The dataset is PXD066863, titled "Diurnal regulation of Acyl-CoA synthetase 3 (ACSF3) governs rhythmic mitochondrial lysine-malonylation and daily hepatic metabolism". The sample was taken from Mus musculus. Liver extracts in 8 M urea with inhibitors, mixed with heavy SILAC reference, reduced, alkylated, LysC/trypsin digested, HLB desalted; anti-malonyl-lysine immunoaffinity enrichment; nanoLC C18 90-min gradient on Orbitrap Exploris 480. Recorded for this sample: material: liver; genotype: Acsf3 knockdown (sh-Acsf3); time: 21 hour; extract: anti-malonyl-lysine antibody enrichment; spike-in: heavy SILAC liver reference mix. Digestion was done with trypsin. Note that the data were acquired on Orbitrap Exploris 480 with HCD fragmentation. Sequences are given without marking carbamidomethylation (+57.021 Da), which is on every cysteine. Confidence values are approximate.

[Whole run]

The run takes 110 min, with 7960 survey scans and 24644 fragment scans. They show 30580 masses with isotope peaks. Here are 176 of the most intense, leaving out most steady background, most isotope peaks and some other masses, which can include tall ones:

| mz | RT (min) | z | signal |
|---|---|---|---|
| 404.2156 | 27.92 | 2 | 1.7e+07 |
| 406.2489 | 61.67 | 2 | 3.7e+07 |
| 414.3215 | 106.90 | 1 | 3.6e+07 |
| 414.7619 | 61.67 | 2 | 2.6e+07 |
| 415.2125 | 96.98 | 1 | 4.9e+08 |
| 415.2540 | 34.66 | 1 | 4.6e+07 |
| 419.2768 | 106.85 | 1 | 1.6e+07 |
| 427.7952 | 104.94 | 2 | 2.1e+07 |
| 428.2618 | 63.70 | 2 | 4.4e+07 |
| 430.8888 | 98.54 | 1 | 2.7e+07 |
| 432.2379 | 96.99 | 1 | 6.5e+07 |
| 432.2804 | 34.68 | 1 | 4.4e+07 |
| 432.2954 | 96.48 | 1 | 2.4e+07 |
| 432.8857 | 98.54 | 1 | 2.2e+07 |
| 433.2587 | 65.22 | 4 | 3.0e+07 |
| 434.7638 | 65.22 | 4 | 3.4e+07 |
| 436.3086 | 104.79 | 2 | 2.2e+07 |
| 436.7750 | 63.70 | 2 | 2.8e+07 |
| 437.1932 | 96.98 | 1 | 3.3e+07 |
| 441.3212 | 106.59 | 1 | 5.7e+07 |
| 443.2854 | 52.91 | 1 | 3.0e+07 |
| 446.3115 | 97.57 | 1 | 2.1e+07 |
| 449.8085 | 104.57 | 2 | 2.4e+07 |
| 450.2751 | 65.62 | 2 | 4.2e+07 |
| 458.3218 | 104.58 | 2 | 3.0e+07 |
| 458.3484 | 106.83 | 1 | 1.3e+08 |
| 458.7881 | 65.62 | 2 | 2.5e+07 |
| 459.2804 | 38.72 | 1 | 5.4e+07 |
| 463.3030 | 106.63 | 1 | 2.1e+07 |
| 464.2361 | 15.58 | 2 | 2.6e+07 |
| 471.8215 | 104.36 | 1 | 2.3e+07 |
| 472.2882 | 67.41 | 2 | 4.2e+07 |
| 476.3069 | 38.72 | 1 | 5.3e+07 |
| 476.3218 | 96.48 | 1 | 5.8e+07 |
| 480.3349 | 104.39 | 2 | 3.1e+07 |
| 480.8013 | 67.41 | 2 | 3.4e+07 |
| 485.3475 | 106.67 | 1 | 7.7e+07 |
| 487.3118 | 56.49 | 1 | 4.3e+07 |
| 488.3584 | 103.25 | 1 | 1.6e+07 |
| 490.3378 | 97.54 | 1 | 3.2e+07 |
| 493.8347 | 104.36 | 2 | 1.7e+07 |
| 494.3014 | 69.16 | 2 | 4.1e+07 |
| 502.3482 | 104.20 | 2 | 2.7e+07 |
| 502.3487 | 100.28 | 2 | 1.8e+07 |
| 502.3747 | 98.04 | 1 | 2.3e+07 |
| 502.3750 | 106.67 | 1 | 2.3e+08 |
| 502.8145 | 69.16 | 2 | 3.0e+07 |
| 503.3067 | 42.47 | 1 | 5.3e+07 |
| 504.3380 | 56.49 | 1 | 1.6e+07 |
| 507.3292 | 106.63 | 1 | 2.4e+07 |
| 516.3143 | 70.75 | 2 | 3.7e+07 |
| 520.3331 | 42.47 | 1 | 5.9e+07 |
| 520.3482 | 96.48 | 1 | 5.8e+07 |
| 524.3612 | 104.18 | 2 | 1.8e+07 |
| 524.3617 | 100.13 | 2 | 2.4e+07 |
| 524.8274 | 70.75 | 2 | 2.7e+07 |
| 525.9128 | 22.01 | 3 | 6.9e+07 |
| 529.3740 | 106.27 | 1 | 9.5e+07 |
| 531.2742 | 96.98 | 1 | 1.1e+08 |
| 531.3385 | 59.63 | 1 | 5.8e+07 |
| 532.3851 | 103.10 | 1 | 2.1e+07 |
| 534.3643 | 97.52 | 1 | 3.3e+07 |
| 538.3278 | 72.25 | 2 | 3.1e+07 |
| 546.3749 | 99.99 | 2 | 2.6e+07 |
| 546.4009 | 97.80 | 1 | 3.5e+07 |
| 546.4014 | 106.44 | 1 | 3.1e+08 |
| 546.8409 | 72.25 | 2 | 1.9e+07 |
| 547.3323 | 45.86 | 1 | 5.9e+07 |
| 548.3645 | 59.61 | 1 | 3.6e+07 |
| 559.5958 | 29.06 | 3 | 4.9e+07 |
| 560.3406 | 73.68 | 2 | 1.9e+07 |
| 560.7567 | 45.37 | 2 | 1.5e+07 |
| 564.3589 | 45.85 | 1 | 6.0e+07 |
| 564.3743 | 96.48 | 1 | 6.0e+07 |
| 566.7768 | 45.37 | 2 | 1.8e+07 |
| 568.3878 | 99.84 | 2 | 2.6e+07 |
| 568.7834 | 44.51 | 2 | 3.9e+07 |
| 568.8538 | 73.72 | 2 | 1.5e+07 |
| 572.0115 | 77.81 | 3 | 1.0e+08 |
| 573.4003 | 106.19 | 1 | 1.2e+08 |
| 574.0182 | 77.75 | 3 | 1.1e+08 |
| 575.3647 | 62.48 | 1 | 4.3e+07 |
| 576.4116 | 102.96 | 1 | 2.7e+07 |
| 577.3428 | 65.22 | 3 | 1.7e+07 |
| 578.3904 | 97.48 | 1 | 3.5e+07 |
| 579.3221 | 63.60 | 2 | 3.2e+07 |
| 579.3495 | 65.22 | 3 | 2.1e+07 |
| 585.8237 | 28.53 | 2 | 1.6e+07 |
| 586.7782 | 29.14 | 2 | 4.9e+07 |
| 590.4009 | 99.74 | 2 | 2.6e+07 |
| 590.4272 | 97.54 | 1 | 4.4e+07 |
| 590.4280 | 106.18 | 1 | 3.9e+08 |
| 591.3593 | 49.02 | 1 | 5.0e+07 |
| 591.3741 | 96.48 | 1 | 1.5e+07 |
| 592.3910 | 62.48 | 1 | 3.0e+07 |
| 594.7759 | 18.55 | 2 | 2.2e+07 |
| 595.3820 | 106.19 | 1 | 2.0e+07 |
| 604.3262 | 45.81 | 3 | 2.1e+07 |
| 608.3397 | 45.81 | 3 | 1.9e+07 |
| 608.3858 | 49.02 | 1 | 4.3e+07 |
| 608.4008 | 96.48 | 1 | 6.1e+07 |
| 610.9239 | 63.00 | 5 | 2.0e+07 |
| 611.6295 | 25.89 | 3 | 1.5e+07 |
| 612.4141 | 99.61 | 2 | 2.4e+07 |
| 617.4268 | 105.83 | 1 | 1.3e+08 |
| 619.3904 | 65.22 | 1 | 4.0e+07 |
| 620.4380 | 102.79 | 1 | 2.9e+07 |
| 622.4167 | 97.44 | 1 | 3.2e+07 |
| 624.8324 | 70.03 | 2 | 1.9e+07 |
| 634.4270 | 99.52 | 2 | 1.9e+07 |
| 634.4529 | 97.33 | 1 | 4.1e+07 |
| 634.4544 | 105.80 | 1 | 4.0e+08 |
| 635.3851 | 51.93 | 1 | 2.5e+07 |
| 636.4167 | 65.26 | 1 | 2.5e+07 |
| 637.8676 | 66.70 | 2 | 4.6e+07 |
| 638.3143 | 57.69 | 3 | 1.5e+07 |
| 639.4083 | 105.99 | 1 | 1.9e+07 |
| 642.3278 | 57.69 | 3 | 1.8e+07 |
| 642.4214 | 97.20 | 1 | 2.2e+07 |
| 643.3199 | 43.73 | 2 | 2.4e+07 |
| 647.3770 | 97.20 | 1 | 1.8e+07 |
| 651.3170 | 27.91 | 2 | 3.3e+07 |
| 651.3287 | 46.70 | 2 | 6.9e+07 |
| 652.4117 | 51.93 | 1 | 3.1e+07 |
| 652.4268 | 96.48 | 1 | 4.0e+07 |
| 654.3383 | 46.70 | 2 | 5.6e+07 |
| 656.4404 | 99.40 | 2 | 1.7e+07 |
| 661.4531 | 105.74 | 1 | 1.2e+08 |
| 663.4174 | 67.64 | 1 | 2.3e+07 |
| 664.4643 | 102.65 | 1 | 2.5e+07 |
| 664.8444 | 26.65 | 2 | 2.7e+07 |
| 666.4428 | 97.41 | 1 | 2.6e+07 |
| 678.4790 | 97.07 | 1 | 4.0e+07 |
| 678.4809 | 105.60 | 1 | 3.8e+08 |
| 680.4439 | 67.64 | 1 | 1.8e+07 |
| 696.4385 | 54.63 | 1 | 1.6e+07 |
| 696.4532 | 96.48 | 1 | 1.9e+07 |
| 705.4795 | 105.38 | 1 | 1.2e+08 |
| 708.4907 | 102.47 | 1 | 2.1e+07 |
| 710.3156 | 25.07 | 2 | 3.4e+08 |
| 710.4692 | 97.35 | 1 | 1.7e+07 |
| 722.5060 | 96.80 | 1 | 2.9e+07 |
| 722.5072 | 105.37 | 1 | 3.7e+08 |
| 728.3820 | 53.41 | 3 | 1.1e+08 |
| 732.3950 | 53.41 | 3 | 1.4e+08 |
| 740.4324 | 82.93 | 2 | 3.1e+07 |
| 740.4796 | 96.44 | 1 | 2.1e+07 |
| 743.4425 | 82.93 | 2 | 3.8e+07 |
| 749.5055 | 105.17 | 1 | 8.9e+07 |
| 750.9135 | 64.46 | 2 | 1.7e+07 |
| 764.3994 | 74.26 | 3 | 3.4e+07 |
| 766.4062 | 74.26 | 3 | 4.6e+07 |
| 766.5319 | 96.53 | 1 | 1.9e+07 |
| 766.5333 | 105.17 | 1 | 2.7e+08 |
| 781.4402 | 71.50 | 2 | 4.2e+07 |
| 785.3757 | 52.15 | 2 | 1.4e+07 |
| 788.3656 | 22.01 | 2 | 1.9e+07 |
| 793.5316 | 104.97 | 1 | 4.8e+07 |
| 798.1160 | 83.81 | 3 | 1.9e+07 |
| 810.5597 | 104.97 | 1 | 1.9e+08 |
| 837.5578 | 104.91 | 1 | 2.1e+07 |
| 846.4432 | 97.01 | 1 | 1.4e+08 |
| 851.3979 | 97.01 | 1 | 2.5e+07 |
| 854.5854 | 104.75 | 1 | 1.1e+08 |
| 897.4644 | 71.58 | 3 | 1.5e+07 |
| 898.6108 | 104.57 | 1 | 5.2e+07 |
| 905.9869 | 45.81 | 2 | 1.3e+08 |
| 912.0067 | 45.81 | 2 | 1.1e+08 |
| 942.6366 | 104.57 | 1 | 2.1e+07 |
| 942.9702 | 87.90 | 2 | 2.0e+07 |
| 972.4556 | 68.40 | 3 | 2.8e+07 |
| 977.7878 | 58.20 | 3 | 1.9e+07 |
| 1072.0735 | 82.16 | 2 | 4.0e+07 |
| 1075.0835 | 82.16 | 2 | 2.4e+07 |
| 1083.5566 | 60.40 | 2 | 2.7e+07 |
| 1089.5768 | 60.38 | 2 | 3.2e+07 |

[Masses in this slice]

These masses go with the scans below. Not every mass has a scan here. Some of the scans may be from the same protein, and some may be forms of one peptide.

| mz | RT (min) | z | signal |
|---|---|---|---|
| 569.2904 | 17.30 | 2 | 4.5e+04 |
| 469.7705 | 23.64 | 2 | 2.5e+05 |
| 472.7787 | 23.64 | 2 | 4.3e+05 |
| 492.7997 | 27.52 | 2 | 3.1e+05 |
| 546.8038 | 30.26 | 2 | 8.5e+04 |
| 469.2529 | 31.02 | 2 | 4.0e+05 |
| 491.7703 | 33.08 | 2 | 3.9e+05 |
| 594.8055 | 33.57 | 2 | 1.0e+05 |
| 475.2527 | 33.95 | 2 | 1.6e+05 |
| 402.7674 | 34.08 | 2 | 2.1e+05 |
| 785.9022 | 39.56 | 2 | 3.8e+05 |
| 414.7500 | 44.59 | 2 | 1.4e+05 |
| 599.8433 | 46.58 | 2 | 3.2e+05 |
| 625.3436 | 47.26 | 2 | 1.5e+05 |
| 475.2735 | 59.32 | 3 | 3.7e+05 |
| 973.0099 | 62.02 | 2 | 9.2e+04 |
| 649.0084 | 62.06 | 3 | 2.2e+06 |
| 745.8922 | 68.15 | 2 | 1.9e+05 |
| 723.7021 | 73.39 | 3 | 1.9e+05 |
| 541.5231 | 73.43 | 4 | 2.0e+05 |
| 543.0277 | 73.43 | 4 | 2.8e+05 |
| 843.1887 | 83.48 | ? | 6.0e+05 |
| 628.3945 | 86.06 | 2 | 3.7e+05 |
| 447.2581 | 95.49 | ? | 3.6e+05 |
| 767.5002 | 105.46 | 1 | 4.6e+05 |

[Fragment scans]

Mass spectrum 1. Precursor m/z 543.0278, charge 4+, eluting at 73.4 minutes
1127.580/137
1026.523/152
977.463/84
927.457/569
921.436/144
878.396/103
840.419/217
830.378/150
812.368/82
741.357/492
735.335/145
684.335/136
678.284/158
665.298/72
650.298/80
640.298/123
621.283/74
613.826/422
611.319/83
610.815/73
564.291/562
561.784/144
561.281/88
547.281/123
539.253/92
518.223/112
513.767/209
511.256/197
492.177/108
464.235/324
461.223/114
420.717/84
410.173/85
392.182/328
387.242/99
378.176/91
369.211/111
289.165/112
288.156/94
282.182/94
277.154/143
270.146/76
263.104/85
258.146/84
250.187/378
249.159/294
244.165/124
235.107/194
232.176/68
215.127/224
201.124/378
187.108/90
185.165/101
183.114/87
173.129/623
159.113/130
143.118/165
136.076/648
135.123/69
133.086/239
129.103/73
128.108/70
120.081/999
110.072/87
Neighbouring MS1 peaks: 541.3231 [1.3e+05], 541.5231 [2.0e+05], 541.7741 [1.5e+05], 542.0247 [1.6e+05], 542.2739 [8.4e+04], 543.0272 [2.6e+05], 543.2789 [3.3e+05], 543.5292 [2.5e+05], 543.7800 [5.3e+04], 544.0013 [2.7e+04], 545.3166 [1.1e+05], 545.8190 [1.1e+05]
Assigned peaks: 250.187 y2 +PK(+6) | 387.242 y3 +H | 547.281 y4 +C | 684.335 y5 +H | 741.357 y6 +G | 840.419 y7 +V | 420.717 y7^2 | 927.457 y8 +S | 464.235 y8^2 | 1026.523 y9 +V | 513.767 y9^2 | 1127.580 y10 +T | 564.291 y10^2 | 613.826 y11^2 +V | 277.154 b2 +YL | 392.182 b3 +D | 539.253 b4 +F | 830.378 b7 +FSG | 135.123 y1-H2O | 232.176 y2-H2O | 812.368 b7-H2O | 249.159 a2 | 511.256 a4 | 159.113 int. VS-CO | 173.129 int. VT-CO | 183.114 int. VT-H2O | 187.108 int. VS | 201.124 int. VT | 235.107 int. FS | 258.146 int. SGI | 263.104 int. DF | 270.146 int. TVS-H2O | 288.156 int. TVS | 410.173 int. DFF | 492.177 int. GHCH | 110.072 imm. H | 120.081 imm. F | 136.076 imm. Y
Best hit: YLDFFSGIVTVSVGHCHPK(+6)
Confidence in the match: very high, 99%

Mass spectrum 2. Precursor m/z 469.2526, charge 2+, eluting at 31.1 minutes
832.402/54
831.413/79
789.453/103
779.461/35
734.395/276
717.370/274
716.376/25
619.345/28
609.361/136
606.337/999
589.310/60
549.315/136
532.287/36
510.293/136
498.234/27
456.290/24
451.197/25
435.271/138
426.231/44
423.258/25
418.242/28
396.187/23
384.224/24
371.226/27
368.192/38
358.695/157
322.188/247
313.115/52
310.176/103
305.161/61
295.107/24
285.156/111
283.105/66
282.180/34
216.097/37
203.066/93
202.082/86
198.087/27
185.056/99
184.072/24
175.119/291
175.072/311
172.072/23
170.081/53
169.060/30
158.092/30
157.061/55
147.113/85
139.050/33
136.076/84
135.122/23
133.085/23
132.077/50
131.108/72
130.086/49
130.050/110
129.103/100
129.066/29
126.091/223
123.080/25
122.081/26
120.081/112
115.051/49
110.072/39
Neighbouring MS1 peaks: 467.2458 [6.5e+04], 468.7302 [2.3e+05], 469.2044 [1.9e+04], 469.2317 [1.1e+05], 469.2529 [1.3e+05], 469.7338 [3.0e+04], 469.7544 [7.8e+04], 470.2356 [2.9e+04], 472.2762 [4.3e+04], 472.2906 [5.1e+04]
Assigned peaks: 147.113 y1 +K | 310.176 y2 +Y | 423.258 y3 +L | 510.293 y4 +S | 609.361 y5 +V | 129.103 y1-H2O | 130.086 y1-NH3 | 136.076 imm. Y
Best hit: NK(mal)VSLYK
Confidence in the match: high, 90%
Likely also present: DSQGNLFR (2+), giving 175.119 y1 | 203.066 b2 | 322.188 y2 | 435.271 y3 | 549.315 y4 | 606.337 y5 | 734.395 y6

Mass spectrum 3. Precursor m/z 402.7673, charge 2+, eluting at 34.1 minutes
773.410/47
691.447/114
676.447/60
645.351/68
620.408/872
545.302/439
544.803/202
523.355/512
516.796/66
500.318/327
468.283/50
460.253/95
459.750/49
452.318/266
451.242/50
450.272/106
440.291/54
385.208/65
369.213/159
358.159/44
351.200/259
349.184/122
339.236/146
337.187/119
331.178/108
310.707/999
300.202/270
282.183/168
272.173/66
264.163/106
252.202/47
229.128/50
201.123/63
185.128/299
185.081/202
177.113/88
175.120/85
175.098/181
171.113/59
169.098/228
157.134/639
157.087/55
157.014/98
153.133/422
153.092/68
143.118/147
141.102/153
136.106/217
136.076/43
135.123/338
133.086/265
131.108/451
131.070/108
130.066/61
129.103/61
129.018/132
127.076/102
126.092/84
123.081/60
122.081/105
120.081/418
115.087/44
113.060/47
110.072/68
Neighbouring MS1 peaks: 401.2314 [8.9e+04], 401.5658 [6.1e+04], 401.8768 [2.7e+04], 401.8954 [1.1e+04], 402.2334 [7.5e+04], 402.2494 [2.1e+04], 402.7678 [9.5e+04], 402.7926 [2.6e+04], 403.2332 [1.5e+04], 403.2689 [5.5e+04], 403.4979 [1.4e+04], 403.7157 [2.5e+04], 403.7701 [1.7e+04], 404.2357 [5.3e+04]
Assigned peaks: 153.133 y1 +K(+6) | 252.202 y2 +V | 339.236 y3 +S | 452.318 y4 +L | 523.355 y5 +A | 620.408 y6 +P | 310.707 y6^2 | 691.447 y7 +A | 185.128 b2 +LA | 282.183 b3 +P | 135.123 y1-H2O | 136.106 y1-NH3 | 157.134 a2 | 141.102 int. AP-CO | 169.098 int. AP | 201.123 int. LS | 369.213 int. PALS | 468.283 int. PALSV
Best hit: LAPALSVK(+6)
Confidence in the match: very high, 99%

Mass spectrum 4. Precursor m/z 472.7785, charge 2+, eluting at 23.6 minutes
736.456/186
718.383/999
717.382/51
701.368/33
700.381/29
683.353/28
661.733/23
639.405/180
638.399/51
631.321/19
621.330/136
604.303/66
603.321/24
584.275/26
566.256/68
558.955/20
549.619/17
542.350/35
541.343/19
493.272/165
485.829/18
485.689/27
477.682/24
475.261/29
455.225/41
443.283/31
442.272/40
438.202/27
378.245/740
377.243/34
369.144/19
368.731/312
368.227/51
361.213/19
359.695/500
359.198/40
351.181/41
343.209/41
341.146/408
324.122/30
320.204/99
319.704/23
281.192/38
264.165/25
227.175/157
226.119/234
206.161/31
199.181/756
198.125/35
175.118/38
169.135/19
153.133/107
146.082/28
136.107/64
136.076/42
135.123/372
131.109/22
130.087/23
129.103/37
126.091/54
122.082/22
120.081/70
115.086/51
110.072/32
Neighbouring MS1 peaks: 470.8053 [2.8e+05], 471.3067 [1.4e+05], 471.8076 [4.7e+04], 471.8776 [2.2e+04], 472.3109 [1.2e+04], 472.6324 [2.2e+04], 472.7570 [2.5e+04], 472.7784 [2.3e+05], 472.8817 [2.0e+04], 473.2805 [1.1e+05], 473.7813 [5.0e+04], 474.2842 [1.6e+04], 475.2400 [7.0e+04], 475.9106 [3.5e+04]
Assigned peaks: 153.133 y1 +K(+6) | 281.192 y2 +Q | 378.245 y3 +P | 493.272 y4 +D | 621.330 y5 +Q | 718.383 y6 +P | 359.695 y6^2 | 227.175 b2 +LL | 135.123 y1-H2O | 136.107 y1-NH3 | 264.165 y2-NH3 | 475.261 y4-H2O | 603.321 y5-H2O | 604.303 y5-NH3 | 351.181 y6-NH3^2 | 199.181 a2 | 198.125 int. PQ-CO | 226.119 int. PQ | 341.146 int. PQD | 566.256 int. PQDPQ
Best hit: LLPQDPQK(+6)
Confidence in the match: very high, 99%

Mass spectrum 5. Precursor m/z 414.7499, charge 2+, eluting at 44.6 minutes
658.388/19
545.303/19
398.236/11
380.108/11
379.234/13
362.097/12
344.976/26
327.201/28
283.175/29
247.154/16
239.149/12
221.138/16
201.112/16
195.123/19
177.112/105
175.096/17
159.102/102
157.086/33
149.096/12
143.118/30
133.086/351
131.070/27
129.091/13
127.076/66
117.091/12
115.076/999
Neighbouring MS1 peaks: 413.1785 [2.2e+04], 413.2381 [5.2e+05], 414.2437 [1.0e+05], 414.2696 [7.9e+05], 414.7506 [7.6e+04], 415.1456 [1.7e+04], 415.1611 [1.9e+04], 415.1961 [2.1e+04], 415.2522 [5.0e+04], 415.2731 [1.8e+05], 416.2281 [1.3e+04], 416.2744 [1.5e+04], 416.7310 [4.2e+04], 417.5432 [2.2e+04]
Assigned peaks: 398.236 y4 | 545.303 y5 +F | 658.388 y6 +L | 143.118 a2
Best hit: GLLFSASK(+6)
Confidence in the match: moderate, 75%

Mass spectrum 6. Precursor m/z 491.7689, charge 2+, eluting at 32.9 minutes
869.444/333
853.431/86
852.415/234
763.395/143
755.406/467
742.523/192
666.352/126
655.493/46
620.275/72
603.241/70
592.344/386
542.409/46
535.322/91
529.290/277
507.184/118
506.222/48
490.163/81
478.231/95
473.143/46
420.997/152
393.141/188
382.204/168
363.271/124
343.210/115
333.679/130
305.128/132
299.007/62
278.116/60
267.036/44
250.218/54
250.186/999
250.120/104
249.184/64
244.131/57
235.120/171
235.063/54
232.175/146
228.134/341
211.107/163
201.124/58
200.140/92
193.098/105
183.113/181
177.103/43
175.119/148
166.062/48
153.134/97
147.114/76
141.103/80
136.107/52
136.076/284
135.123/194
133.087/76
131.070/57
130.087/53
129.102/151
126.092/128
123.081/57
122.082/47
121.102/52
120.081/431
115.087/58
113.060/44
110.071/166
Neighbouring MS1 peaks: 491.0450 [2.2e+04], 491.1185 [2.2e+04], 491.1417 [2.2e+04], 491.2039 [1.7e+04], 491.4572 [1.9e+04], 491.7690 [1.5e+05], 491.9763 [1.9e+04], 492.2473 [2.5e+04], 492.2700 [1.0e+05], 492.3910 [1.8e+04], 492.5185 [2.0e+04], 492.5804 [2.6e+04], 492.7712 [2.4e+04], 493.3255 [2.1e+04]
Assigned peaks: 153.134 y1 +K(+6) | 250.186 y2 +P | 363.271 y3 +I | 535.322 y5 +GD | 592.344 y6 +G | 755.406 y7 +Y | 869.444 y8 +N | 228.134 b2 +IN | 620.275 b6 | 135.123 y1-H2O | 136.107 y1-NH3 | 232.175 y2-H2O | 852.415 y8-NH3 | 211.107 b2-NH3 | 603.241 b6-NH3 | 200.140 a2 | 250.120 int. NY-CO | 278.116 int. NY | 393.141 int. YGGD | 136.076 imm. Y
Best hit: INYGGDIPK(+6)
Confidence in the match: very high, 99%

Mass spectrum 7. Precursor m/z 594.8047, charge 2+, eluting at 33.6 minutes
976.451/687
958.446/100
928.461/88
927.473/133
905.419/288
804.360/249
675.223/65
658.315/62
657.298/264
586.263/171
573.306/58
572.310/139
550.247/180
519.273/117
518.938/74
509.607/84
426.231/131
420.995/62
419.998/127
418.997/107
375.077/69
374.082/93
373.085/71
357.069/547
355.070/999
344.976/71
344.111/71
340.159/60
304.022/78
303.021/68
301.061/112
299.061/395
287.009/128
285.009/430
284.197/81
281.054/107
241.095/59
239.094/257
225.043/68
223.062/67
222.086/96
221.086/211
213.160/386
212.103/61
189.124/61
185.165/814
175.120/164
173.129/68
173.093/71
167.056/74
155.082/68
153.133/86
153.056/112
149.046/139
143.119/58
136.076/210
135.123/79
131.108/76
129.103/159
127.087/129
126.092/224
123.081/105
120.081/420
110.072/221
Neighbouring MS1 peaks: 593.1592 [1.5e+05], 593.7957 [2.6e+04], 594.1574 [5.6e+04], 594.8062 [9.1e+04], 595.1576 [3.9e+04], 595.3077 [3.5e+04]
Assigned peaks: 153.133 y1 +K(+6) | 426.231 y4 +SGE | 586.263 y5 +C | 657.298 y6 +A | 804.360 y7 +F | 905.419 y8 +T | 976.451 y9 +A | 213.160 b2 +VI | 284.197 b3 +A | 135.123 y1-H2O | 958.446 y9-H2O | 185.165 a2 | 120.081 imm. F
Best hit: VIATFACSGEK(+6)
Confidence in the match: very high, 99%

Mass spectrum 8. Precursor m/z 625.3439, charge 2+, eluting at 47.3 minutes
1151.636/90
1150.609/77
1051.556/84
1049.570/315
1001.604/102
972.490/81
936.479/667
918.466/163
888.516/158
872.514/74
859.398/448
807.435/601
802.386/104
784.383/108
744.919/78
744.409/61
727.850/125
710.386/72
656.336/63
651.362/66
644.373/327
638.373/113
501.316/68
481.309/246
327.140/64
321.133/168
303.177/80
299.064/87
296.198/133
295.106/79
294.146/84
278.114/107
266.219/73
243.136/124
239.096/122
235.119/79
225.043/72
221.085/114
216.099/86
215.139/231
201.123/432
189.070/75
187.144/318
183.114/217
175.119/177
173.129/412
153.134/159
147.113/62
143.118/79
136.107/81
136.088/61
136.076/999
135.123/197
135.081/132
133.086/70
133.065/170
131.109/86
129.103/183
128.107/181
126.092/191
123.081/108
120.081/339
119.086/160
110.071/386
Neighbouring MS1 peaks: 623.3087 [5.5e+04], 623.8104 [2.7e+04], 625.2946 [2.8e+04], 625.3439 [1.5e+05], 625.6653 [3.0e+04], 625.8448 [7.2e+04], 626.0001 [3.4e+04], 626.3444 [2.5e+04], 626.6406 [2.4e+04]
Assigned peaks: 153.134 y1 +K(+6) | 266.219 y2 +L | 481.309 y4 +SQ | 644.373 y5 +Y | 807.435 y6 +Y | 936.479 y7 +E | 1049.570 y8 +I | 1150.609 y9 +T | 201.123 b2 +VT | 135.123 y1-H2O | 136.107 y1-NH3 | 918.466 y7-H2O | 183.114 b2-H2O | 296.198 b3-H2O | 173.129 a2 | 187.144 int. TI-CO | 215.139 int. TI | 216.099 int. SQ | 243.136 int. IE | 136.076 imm. Y
Best hit: VTIEYYSQLK(+6)
Confidence in the match: very high, 99%

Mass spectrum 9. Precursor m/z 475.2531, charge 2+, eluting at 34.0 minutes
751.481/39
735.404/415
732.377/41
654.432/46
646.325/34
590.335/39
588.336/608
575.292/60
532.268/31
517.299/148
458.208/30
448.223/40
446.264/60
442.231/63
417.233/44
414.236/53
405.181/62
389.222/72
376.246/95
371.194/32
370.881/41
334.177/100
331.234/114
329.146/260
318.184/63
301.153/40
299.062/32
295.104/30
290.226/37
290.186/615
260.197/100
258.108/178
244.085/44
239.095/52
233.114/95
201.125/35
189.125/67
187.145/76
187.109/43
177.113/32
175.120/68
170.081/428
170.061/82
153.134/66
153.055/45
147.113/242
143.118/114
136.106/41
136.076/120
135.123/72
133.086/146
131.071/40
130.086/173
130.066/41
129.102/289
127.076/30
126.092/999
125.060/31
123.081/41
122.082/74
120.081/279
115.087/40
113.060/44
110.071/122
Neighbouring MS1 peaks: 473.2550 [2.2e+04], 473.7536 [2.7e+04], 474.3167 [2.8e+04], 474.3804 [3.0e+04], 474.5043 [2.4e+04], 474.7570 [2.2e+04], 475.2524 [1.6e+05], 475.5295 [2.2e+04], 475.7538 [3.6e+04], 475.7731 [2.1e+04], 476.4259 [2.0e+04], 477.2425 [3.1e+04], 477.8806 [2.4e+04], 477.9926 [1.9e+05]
Assigned peaks: 147.113 y1 +K | 260.197 y2 +I | 331.234 y3 +A | 446.264 y4 +D | 517.299 y5 +A | 588.336 y6 +A | 735.404 y7 +F | 129.102 y1-H2O | 130.086 y1-NH3 | 187.109 a1 | 334.177 a2 | 258.108 int. AAD | 329.146 int. AADA | 371.194 int. ADAI | 405.181 int. FAAD | 120.081 imm. F
Best hit: K(mal)FAADAIK
Confidence in the match: very high, 99%

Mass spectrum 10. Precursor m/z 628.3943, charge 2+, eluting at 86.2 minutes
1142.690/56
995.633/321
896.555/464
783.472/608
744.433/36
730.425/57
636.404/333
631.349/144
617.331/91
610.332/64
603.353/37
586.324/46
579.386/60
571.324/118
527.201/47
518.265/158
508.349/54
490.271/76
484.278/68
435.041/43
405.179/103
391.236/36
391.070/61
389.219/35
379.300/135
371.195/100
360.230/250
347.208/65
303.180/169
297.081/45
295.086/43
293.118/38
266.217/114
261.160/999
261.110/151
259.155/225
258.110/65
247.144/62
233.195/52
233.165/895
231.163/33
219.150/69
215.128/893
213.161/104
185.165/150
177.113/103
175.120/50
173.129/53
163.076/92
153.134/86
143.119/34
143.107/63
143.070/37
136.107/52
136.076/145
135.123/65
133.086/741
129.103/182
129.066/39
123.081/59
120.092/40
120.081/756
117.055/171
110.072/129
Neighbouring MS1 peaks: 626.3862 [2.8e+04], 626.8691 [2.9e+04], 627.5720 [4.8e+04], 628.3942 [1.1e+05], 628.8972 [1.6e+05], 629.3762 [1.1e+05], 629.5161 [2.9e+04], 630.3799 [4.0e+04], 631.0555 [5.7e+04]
Assigned peaks: 153.134 y1 +K(+6) | 266.217 y2 +L | 379.300 y3 +I | 508.349 y4 +E | 579.386 y5 +A | 636.404 y6 +G | 783.472 y7 +F | 896.555 y8 +L | 995.633 y9 +V | 1142.690 y10 +F | 261.160 b2 +LF | 360.230 b3 +V | 135.123 y1-H2O | 136.107 y1-NH3 | 730.425 b7-H2O | 233.165 a2 | 129.066 int. GA | 185.165 int. VL-CO | 213.161 int. VL | 219.150 int. FV-CO | 247.144 int. FV | 258.110 int. GAE | 371.195 int. GAEI | 389.219 int. LFGA | 405.179 int. FGAE | 120.081 imm. F
Best hit: LFVLFGAEILK(+6)
Confidence in the match: very high, 99%

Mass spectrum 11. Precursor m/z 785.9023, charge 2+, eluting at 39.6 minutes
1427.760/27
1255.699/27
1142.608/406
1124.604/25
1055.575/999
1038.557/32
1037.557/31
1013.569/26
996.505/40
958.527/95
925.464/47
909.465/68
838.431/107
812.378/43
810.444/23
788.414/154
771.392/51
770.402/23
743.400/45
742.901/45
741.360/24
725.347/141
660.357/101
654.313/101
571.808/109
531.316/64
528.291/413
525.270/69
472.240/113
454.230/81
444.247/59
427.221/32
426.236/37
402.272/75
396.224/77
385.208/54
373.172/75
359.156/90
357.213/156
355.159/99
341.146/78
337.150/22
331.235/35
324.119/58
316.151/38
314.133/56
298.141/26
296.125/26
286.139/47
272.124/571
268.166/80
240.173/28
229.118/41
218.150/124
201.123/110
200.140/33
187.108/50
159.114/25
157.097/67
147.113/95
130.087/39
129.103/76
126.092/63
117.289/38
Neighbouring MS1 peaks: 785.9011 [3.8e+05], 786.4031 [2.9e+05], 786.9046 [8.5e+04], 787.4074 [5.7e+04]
Assigned peaks: 147.113 y1 +K | 218.150 y2 +A | 331.235 y3 +L | 402.272 y4 +A | 531.316 y5 +E | 660.357 y6 +E | 788.414 y7 +Q | 157.097 b2 +VG | 272.124 b3 +D | 385.208 b4 +L | 472.240 b5 +S | 130.087 y1-NH3 | 200.140 y2-H2O | 201.123 y2-NH3 | 770.402 y7-H2O | 771.392 y7-NH3 | 454.230 b5-H2O | 129.103 a2 | 357.213 a4 | 444.247 a5 | 286.139 int. GDL | 298.141 int. DLS-H2O | 316.151 int. DLS | 373.172 int. GDLS
Best hit: VGDLSPK(mal)QEEALAK
Confidence in the match: very high, 99%

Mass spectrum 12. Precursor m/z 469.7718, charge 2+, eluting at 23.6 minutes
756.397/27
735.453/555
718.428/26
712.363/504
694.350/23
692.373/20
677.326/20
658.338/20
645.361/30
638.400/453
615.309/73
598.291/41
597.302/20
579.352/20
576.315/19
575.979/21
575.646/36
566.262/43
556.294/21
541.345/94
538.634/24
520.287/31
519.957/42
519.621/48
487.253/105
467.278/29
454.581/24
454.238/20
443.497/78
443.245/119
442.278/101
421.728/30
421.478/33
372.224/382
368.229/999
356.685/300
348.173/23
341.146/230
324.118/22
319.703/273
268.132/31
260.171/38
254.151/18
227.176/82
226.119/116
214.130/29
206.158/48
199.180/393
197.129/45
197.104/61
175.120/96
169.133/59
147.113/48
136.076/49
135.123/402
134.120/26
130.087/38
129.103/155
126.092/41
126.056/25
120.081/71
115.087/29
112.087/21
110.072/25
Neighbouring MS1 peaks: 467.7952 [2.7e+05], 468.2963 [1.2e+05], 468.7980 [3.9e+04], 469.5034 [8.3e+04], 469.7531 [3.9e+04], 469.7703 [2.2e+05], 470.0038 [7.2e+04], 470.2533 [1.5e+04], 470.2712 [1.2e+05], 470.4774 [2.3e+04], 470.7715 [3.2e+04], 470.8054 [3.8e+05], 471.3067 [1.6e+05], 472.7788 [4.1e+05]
Compared with scan 4, the neutral mass is about 6.01 Da lighter. Shared peaks include that scan's b2. Moved by the same mass, divided by the ion's charge: that scan's y3 to 372.224, y4 to 487.253, y5 to 615.309, y6 to 712.363, y6^2 to 356.685.
Assigned peaks: 147.113 y1 +K | 372.224 y3 +PQ | 487.253 y4 +D | 615.309 y5 +Q | 712.363 y6 +P | 356.685 y6^2 | 227.176 b2 +LL | 129.103 y1-H2O | 130.087 y1-NH3 | 597.302 y5-H2O | 694.350 y6-H2O | 348.173 y6-NH3^2 | 199.180 a2 | 341.146 int. PQD | 566.262 int. PQDPQ
Best hit: LLPQDPQK
Confidence in the match: high, 90%

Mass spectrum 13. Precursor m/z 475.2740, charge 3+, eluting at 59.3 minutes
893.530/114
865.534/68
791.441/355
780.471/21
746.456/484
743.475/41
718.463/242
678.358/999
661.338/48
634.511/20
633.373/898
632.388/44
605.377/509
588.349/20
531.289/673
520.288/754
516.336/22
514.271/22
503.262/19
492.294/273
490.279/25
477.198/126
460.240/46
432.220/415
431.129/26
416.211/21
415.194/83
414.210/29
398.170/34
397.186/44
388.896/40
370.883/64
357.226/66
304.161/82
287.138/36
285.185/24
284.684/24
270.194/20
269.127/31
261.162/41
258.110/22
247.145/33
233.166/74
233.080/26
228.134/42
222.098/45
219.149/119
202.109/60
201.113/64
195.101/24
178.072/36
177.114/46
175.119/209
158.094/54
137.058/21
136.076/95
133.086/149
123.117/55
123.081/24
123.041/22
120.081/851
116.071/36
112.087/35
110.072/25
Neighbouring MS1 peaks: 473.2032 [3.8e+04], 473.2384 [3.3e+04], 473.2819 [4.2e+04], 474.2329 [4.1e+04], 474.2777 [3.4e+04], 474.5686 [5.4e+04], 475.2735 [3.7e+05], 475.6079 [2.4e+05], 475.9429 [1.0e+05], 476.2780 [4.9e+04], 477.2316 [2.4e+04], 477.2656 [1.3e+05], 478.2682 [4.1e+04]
Assigned peaks: 175.119 y1 +R | 304.161 y2 +E | 432.220 y3 +Q | 531.289 y4 +V | 678.358 y5 +F | 791.441 y6 +L | 270.194 b2 +RL | 357.226 b3 +S | 520.288 b4 +Y | 633.373 b5 +I | 746.456 b6 +L | 893.530 b7 +F | 158.094 y1-NH3 | 287.138 y2-NH3 | 414.210 y3-H2O | 415.194 y3-NH3 | 661.338 y5-NH3 | 503.262 b4-NH3 | 492.294 a4 | 605.377 a5 | 718.463 a6 | 865.534 a7 | 219.149 int. FV-CO | 228.134 int. VQ | 233.166 int. LF-CO | 247.145 int. FV | 258.110 int. QE | 261.162 int. LF | 112.087 imm. R-NH3 | 120.081 imm. F | 136.076 imm. Y
Best hit: RLSYILFVQER
Confidence in the match: very high, 99%

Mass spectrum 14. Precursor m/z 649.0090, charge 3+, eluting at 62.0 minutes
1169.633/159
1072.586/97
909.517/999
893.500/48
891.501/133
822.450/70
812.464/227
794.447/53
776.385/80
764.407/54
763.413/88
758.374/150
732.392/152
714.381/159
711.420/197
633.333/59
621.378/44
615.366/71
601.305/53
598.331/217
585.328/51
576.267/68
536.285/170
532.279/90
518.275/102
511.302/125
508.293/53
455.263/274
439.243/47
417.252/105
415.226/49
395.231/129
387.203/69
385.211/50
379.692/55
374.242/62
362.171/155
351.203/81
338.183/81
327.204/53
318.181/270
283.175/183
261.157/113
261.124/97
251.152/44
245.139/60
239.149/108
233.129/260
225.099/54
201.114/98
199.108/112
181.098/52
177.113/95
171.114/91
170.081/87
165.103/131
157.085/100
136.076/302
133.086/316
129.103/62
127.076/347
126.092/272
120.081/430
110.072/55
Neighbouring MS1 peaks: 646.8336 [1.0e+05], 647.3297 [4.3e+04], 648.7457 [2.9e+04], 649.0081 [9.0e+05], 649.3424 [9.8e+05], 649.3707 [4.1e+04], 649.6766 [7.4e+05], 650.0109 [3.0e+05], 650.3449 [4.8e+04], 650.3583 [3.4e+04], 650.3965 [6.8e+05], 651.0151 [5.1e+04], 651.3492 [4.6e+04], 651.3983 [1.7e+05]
Assigned peaks: 261.157 y2 +NK | 374.242 y3 +I | 511.302 y4 +H | 598.331 y5 +S | 711.420 y6 +I | 812.464 y7 +T | 909.517 y8 +P | 455.263 y8^2 | 1072.586 y9 +Y | 1169.633 y10 +P | 585.328 y10^2 | 362.171 b2 +FK(mal) | 576.267 b4 +VD | 776.385 b6 +LS | 129.103 y1-H2O | 794.447 y7-H2O | 891.501 y8-H2O | 758.374 b6-H2O | 379.692 b6-H2O^2 | 171.114 int. PT-CO | 181.098 int. PT-H2O | 199.108 int. PT | 225.099 int. SH | 233.129 int. PY-CO | 251.152 int. HI | 261.124 int. PY | 338.183 int. ISH | 536.285 int. PTISH | 110.072 imm. H | 120.081 imm. F | 136.076 imm. Y
Best hit: FK(mal)VDLSPYPTISHINK
Confidence in the match: very high, 99%

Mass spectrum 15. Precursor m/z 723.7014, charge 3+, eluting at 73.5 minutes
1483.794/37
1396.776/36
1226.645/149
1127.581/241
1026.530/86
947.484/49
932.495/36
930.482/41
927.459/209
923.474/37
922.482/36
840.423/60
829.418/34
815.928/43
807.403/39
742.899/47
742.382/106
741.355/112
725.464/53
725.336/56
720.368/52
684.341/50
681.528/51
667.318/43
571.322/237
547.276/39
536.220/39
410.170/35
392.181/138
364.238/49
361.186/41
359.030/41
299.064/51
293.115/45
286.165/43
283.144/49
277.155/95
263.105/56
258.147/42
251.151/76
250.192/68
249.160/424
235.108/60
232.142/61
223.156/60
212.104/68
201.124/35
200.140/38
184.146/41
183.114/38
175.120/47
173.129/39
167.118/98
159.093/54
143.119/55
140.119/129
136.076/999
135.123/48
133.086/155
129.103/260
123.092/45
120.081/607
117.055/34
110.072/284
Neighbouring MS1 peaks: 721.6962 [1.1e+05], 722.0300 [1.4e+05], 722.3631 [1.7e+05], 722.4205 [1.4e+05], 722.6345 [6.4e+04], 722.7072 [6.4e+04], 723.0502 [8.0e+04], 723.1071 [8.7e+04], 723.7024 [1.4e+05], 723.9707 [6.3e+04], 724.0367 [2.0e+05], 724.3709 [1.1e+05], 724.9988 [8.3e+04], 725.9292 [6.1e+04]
Same neutral mass as scan 1, at another charge and at about the same time. Shared peaks include that scan's b3, y4, y5, y6, y7, y8, y9 and y10.
Assigned peaks: 547.276 y4 | 684.341 y5 +H | 741.355 y6 +G | 840.423 y7 +V | 927.459 y8 +S | 1026.530 y9 +V | 1127.581 y10 +T | 1226.645 y11 +V | 1483.794 y14 +SGI | 742.382 y14^2 | 815.928 y15^2 +F | 277.155 b2 +YL | 392.181 b3 +D | 135.123 y1-H2O | 667.318 y5-NH3 | 807.403 y15-NH3^2 | 249.160 a2 | 173.129 int. VT-CO | 183.114 int. VT-H2O | 201.124 int. VT | 235.108 int. FS | 258.147 int. SGI | 263.105 int. DF | 410.170 int. DFF | 110.072 imm. H | 120.081 imm. F | 136.076 imm. Y
Best hit: YLDFFSGIVTVSVGHCHPK(+6)
Confidence in the match: very high, 99%

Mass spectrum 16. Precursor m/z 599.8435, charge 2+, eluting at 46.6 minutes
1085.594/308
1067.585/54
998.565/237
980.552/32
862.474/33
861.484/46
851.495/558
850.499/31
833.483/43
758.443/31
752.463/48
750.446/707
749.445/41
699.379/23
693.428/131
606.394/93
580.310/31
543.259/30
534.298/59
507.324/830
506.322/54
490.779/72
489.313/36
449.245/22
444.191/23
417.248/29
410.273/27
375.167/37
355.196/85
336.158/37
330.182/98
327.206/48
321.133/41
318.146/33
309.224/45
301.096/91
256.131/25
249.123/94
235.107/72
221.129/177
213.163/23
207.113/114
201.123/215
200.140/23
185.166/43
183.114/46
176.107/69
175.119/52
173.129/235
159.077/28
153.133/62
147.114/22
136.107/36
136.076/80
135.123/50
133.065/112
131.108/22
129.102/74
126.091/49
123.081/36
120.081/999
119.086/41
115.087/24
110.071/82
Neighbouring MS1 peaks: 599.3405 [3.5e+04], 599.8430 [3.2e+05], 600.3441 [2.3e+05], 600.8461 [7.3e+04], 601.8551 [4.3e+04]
Assigned peaks: 153.133 y1 +K(+6) | 309.224 y3 +GV | 410.273 y4 +T | 507.324 y5 +P | 606.394 y6 +V | 693.428 y7 +S | 750.446 y8 +G | 851.495 y9 +T | 998.565 y10 +F | 1085.594 y11 +S | 201.123 b2 +IS | 449.245 b4 +FT | 135.123 y1-H2O | 136.107 y1-NH3 | 489.313 y5-H2O | 833.483 y9-H2O | 417.248 y9-H2O^2 | 980.552 y10-H2O | 490.779 y10-H2O^2 | 1067.585 y11-H2O | 534.298 y11-H2O^2 | 183.114 b2-H2O | 330.182 b3-H2O | 173.129 a2 | 159.077 int. TG | 207.113 int. SF-CO | 221.129 int. FT-CO | 235.107 int. SF | 249.123 int. FT | 256.131 int. PTG | 318.146 int. SFT-H2O | 336.158 int. SFT | 355.196 int. VPTG | 120.081 imm. F
Best hit: ISFTGSVPTGVK(+6)
Confidence in the match: very high, 99%

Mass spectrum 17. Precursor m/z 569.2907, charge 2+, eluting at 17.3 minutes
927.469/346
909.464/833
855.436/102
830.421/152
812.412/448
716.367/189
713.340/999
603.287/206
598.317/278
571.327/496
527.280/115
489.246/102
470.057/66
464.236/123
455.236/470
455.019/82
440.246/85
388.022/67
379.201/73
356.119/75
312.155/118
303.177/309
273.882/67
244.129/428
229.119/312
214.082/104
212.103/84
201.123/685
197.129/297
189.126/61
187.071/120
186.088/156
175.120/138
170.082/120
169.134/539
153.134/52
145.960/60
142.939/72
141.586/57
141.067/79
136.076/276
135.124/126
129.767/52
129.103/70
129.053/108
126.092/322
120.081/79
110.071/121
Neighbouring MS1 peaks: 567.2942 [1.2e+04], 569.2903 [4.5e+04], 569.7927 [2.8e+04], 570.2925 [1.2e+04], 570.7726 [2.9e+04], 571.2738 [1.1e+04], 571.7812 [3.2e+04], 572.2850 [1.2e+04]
Assigned peaks: 153.134 y1 +K(+6) | 440.246 y4 +GTE | 527.280 y5 +S | 598.317 y6 +A | 713.340 y7 +D | 812.412 y8 +V | 909.464 y9 +P | 455.236 y9^2 | 229.119 b2 +VE | 135.124 y1-H2O | 201.123 a2 | 169.134 int. PV-CO | 187.071 int. DA | 197.129 int. PV | 312.155 int. PVD
Best hit: VEPVDASGTEK(+6)
Confidence in the match: very high, 99%

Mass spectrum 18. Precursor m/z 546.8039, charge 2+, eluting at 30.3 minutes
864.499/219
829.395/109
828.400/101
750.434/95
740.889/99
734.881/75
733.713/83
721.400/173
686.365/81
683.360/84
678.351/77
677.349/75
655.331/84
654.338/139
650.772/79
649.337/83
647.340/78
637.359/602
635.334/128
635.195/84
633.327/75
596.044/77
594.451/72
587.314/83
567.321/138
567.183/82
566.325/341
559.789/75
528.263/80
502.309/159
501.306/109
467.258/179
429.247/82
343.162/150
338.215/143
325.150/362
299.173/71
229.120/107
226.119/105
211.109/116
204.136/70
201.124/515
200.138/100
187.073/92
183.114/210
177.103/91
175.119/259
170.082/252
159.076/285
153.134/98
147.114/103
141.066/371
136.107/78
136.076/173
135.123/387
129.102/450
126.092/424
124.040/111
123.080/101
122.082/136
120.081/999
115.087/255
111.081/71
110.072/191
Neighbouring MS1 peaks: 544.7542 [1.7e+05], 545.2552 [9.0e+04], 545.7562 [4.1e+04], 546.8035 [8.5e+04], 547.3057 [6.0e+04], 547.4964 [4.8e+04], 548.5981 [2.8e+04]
Assigned peaks: 153.134 y1 +K(+6) | 338.215 y3 +NA | 467.258 y4 +E | 566.325 y5 +V | 637.359 y6 +A | 750.434 y7 +L | 864.499 y8 +N | 229.120 b2 +EV | 343.162 b3 +N | 135.123 y1-H2O | 136.107 y1-NH3 | 211.109 b2-H2O | 325.150 b3-H2O | 201.124 a2 | 299.173 int. NLA
Best hit: EVNLAVENAK(+6)
Confidence in the match: very high, 99%

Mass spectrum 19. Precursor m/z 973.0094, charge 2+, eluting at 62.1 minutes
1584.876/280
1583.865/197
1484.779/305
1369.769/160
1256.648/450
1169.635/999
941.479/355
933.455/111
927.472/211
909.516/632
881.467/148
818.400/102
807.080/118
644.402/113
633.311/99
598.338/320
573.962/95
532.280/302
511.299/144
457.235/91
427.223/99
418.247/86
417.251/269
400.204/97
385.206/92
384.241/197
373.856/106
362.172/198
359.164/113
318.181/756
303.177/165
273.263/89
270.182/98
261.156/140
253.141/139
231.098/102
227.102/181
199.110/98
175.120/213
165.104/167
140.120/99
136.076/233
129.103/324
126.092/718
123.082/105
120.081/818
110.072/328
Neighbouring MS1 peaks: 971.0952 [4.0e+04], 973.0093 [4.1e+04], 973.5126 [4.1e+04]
Same neutral mass as scan 14, in a different charge state and at about the same time. Shared peaks include that scan's b2, y2, y4, y5, y8 and y10.
Assigned peaks: 261.156 y2 +NK | 511.299 y4 +HI | 598.338 y5 +S | 909.516 y8 +PTI | 1169.635 y10 +PY | 1256.648 y11 +S | 1369.769 y12 +L | 1484.779 y13 +D | 1583.865 y14 +V | 362.172 b2 +FK(mal) | 129.103 y1-H2O | 199.110 int. PT | 110.072 imm. H | 120.081 imm. F | 136.076 imm. Y | 1584.876 y14+i
Best hit: FK(mal)VDLSPYPTISHINK
Confidence in the match: very high, 99%

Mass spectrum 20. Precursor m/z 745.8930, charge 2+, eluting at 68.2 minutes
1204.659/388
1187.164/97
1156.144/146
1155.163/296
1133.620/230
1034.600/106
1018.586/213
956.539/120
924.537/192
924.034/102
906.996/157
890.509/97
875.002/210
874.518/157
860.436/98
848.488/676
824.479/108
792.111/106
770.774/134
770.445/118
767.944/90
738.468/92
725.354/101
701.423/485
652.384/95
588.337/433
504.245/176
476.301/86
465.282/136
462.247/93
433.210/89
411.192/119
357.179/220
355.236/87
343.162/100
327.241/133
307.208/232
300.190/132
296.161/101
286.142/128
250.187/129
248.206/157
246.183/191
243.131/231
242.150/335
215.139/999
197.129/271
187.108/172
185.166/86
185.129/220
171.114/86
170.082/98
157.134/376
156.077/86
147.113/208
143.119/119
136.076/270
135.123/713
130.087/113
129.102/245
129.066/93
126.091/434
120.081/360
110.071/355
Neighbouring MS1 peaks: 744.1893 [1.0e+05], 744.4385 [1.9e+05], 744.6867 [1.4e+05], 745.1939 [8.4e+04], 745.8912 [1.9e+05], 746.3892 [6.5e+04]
Assigned peaks: 147.113 y1 +K | 246.183 y2 +V | 588.337 y5 +NEV | 701.423 y6 +I | 848.488 y7 +F | 243.131 b2 +EI | 129.102 y1-H2O | 130.087 y1-NH3 | 327.241 y3-H2O | 296.161 b3-H2O | 411.192 b4-H2O | 215.139 a2 | 343.162 int. NEV | 357.179 int. INE | 504.245 int. FINE | 120.081 imm. F
Best hit: EIADK(mal)FINEVVK
Confidence in the match: very high, 99%

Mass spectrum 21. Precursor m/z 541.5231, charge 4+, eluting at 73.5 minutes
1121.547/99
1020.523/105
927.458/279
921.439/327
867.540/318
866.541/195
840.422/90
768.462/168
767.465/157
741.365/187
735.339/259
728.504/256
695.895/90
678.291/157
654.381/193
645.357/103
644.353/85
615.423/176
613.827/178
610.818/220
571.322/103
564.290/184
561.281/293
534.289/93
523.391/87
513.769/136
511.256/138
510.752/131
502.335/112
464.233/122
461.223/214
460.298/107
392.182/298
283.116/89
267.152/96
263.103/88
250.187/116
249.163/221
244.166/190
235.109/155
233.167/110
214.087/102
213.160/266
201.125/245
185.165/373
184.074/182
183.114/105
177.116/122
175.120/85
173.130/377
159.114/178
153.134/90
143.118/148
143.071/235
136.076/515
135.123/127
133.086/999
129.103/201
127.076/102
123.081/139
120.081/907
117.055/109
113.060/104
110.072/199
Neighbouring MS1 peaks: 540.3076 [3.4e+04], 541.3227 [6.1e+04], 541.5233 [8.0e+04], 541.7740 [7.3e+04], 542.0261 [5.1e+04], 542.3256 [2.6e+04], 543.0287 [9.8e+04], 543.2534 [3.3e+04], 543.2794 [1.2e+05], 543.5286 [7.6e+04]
Against scan 1, this peptide measures about 6.02 Da lighter. Recurring here: scan 1's b3. Moved by the same mass, divided by the ion's charge: scan 1's y2 to 244.166, y6 to 735.339, y8 to 921.439, y8^2 to 461.223, y9 to 1020.523.
Assigned peaks: 244.166 y2 +PK | 735.339 y6 | 921.439 y8 +SV | 461.223 y8^2 | 1020.523 y9 +V | 510.752 y9^2 | 1121.547 y10 +T | 561.281 y10^2 | 610.818 y11^2 +V | 392.182 b3 +YLD | 129.103 y1-H2O | 249.163 a2 | 110.072 imm. H | 120.081 imm. F | 136.076 imm. Y | 511.256 y9^2+i
Best hit: YLDFFSGIVTVSVGHCHPK
Confidence in the match: high, 90%

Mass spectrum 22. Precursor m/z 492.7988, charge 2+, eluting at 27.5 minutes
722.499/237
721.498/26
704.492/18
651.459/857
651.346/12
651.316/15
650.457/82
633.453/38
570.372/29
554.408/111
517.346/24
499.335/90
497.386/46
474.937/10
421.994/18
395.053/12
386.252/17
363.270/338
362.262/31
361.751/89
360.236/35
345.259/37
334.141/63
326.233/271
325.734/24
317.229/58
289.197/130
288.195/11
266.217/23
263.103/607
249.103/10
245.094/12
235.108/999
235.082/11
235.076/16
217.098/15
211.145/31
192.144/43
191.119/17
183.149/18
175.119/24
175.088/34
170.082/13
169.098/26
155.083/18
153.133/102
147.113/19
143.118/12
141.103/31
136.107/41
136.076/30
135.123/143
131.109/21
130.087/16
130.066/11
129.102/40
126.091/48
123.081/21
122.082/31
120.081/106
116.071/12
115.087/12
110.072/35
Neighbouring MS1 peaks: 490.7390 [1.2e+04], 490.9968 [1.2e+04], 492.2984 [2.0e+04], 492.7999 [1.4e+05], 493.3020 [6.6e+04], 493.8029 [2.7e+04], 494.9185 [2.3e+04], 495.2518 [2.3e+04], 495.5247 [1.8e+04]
Assigned peaks: 153.133 y1 +K(+6) | 266.217 y2 +L | 363.270 y3 +P | 497.386 y4 +K(+6) | 554.408 y5 +G | 651.459 y6 +P | 326.233 y6^2 | 722.499 y7 +A | 361.751 y7^2 | 263.103 b2 +DF | 334.141 b3 +A | 135.123 y1-H2O | 136.107 y1-NH3 | 345.259 y3-H2O | 245.094 b2-H2O | 235.108 a2 | 141.103 int. AP-CO | 155.083 int. PG | 169.098 int. AP | 183.149 int. PL-CO | 192.144 int. GK(+6) | 211.145 int. PL | 289.197 int. PGK(+6) | 360.236 int. APGK(+6) | 386.252 int. PGK(+6)P | 499.335 int. PGK(+6)PL | 120.081 imm. F
Best hit: DFAPGK(+6)PLK(+6)
Confidence in the match: very high, 99%

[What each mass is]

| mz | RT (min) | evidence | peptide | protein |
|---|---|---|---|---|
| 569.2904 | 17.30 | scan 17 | VEPVDASGTEK(+6) | Aldh9a1 |
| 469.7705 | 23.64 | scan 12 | LLPQDPQK | Gstz1 |
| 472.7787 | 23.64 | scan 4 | LLPQDPQK(+6) | Gstz1 |
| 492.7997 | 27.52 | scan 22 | DFAPGK(+6)PLK(+6) | Aco2 |
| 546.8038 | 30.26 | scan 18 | EVNLAVENAK(+6) | Aldh9a1 |
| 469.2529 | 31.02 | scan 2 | NK(mal)VSLYK | Fmo5 |
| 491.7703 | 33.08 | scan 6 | INYGGDIPK(+6) | Sec14l2 |
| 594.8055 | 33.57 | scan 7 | VIATFACSGEK(+6) | Aldh9a1 |
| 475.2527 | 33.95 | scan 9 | K(mal)FAADAIK | Taldo1 |
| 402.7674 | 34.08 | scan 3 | LAPALSVK(+6) | Taldo1 |
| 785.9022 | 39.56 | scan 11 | VGDLSPK(mal)QEEALAK | Sec14l2 |
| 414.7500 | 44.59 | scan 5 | GLLFSASK(+6) (uncertain) | Sec14l2, if the peptide is right |
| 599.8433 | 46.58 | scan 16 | ISFTGSVPTGVK(+6) | Aldh9a1 |
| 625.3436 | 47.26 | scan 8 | VTIEYYSQLK(+6) | Aldh9a1 |
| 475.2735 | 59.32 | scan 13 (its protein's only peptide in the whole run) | RLSYILFVQER | Gpam (rests on one peptide) |
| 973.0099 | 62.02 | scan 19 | FK(mal)VDLSPYPTISHINK | Gstz1 |
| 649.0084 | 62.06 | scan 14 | FK(mal)VDLSPYPTISHINK | Gstz1 |
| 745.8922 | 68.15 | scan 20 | EIADK(mal)FINEVVK | Aldh9a1 |
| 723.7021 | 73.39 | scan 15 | YLDFFSGIVTVSVGHCHPK(+6) | Agxt2 |
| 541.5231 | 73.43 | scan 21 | YLDFFSGIVTVSVGHCHPK | Agxt2 |
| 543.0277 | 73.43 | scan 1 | YLDFFSGIVTVSVGHCHPK(+6) | Agxt2 |
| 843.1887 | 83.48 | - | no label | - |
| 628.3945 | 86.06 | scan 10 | LFVLFGAEILK(+6) | Taldo1 |
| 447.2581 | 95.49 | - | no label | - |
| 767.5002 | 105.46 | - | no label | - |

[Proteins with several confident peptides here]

- Scans 3, 9 and 10: 3 peptides of Transaldolase (Taldo1, Q93092). These scans cover residues 87-97, 270-277 and 314-321 of its 337 residues.
- Scans 4, 12, 14 and 19: 2 peptides of Maleylacetoacetate isomerase (Gstz1, Q9WVL0). These scans cover residues 88-95 and 176-191 of its 216 residues.
- Scans 6 and 11: 2 peptides of SEC14-like protein 2 (Sec14l2, Q99J08). These scans cover residues 5-18 and 258-266 of its 403 residues. Scan 5 may belong here too.
- Scans 7, 8, 16, 17, 18 and 20: 6 peptides of 4-trimethylaminobutyraldehyde dehydrogenase (Aldh9a1, Q9JLJ2). These scans cover residues 20-30, 39-59, 228-239, 299-310 and 472-481 of its 494 residues.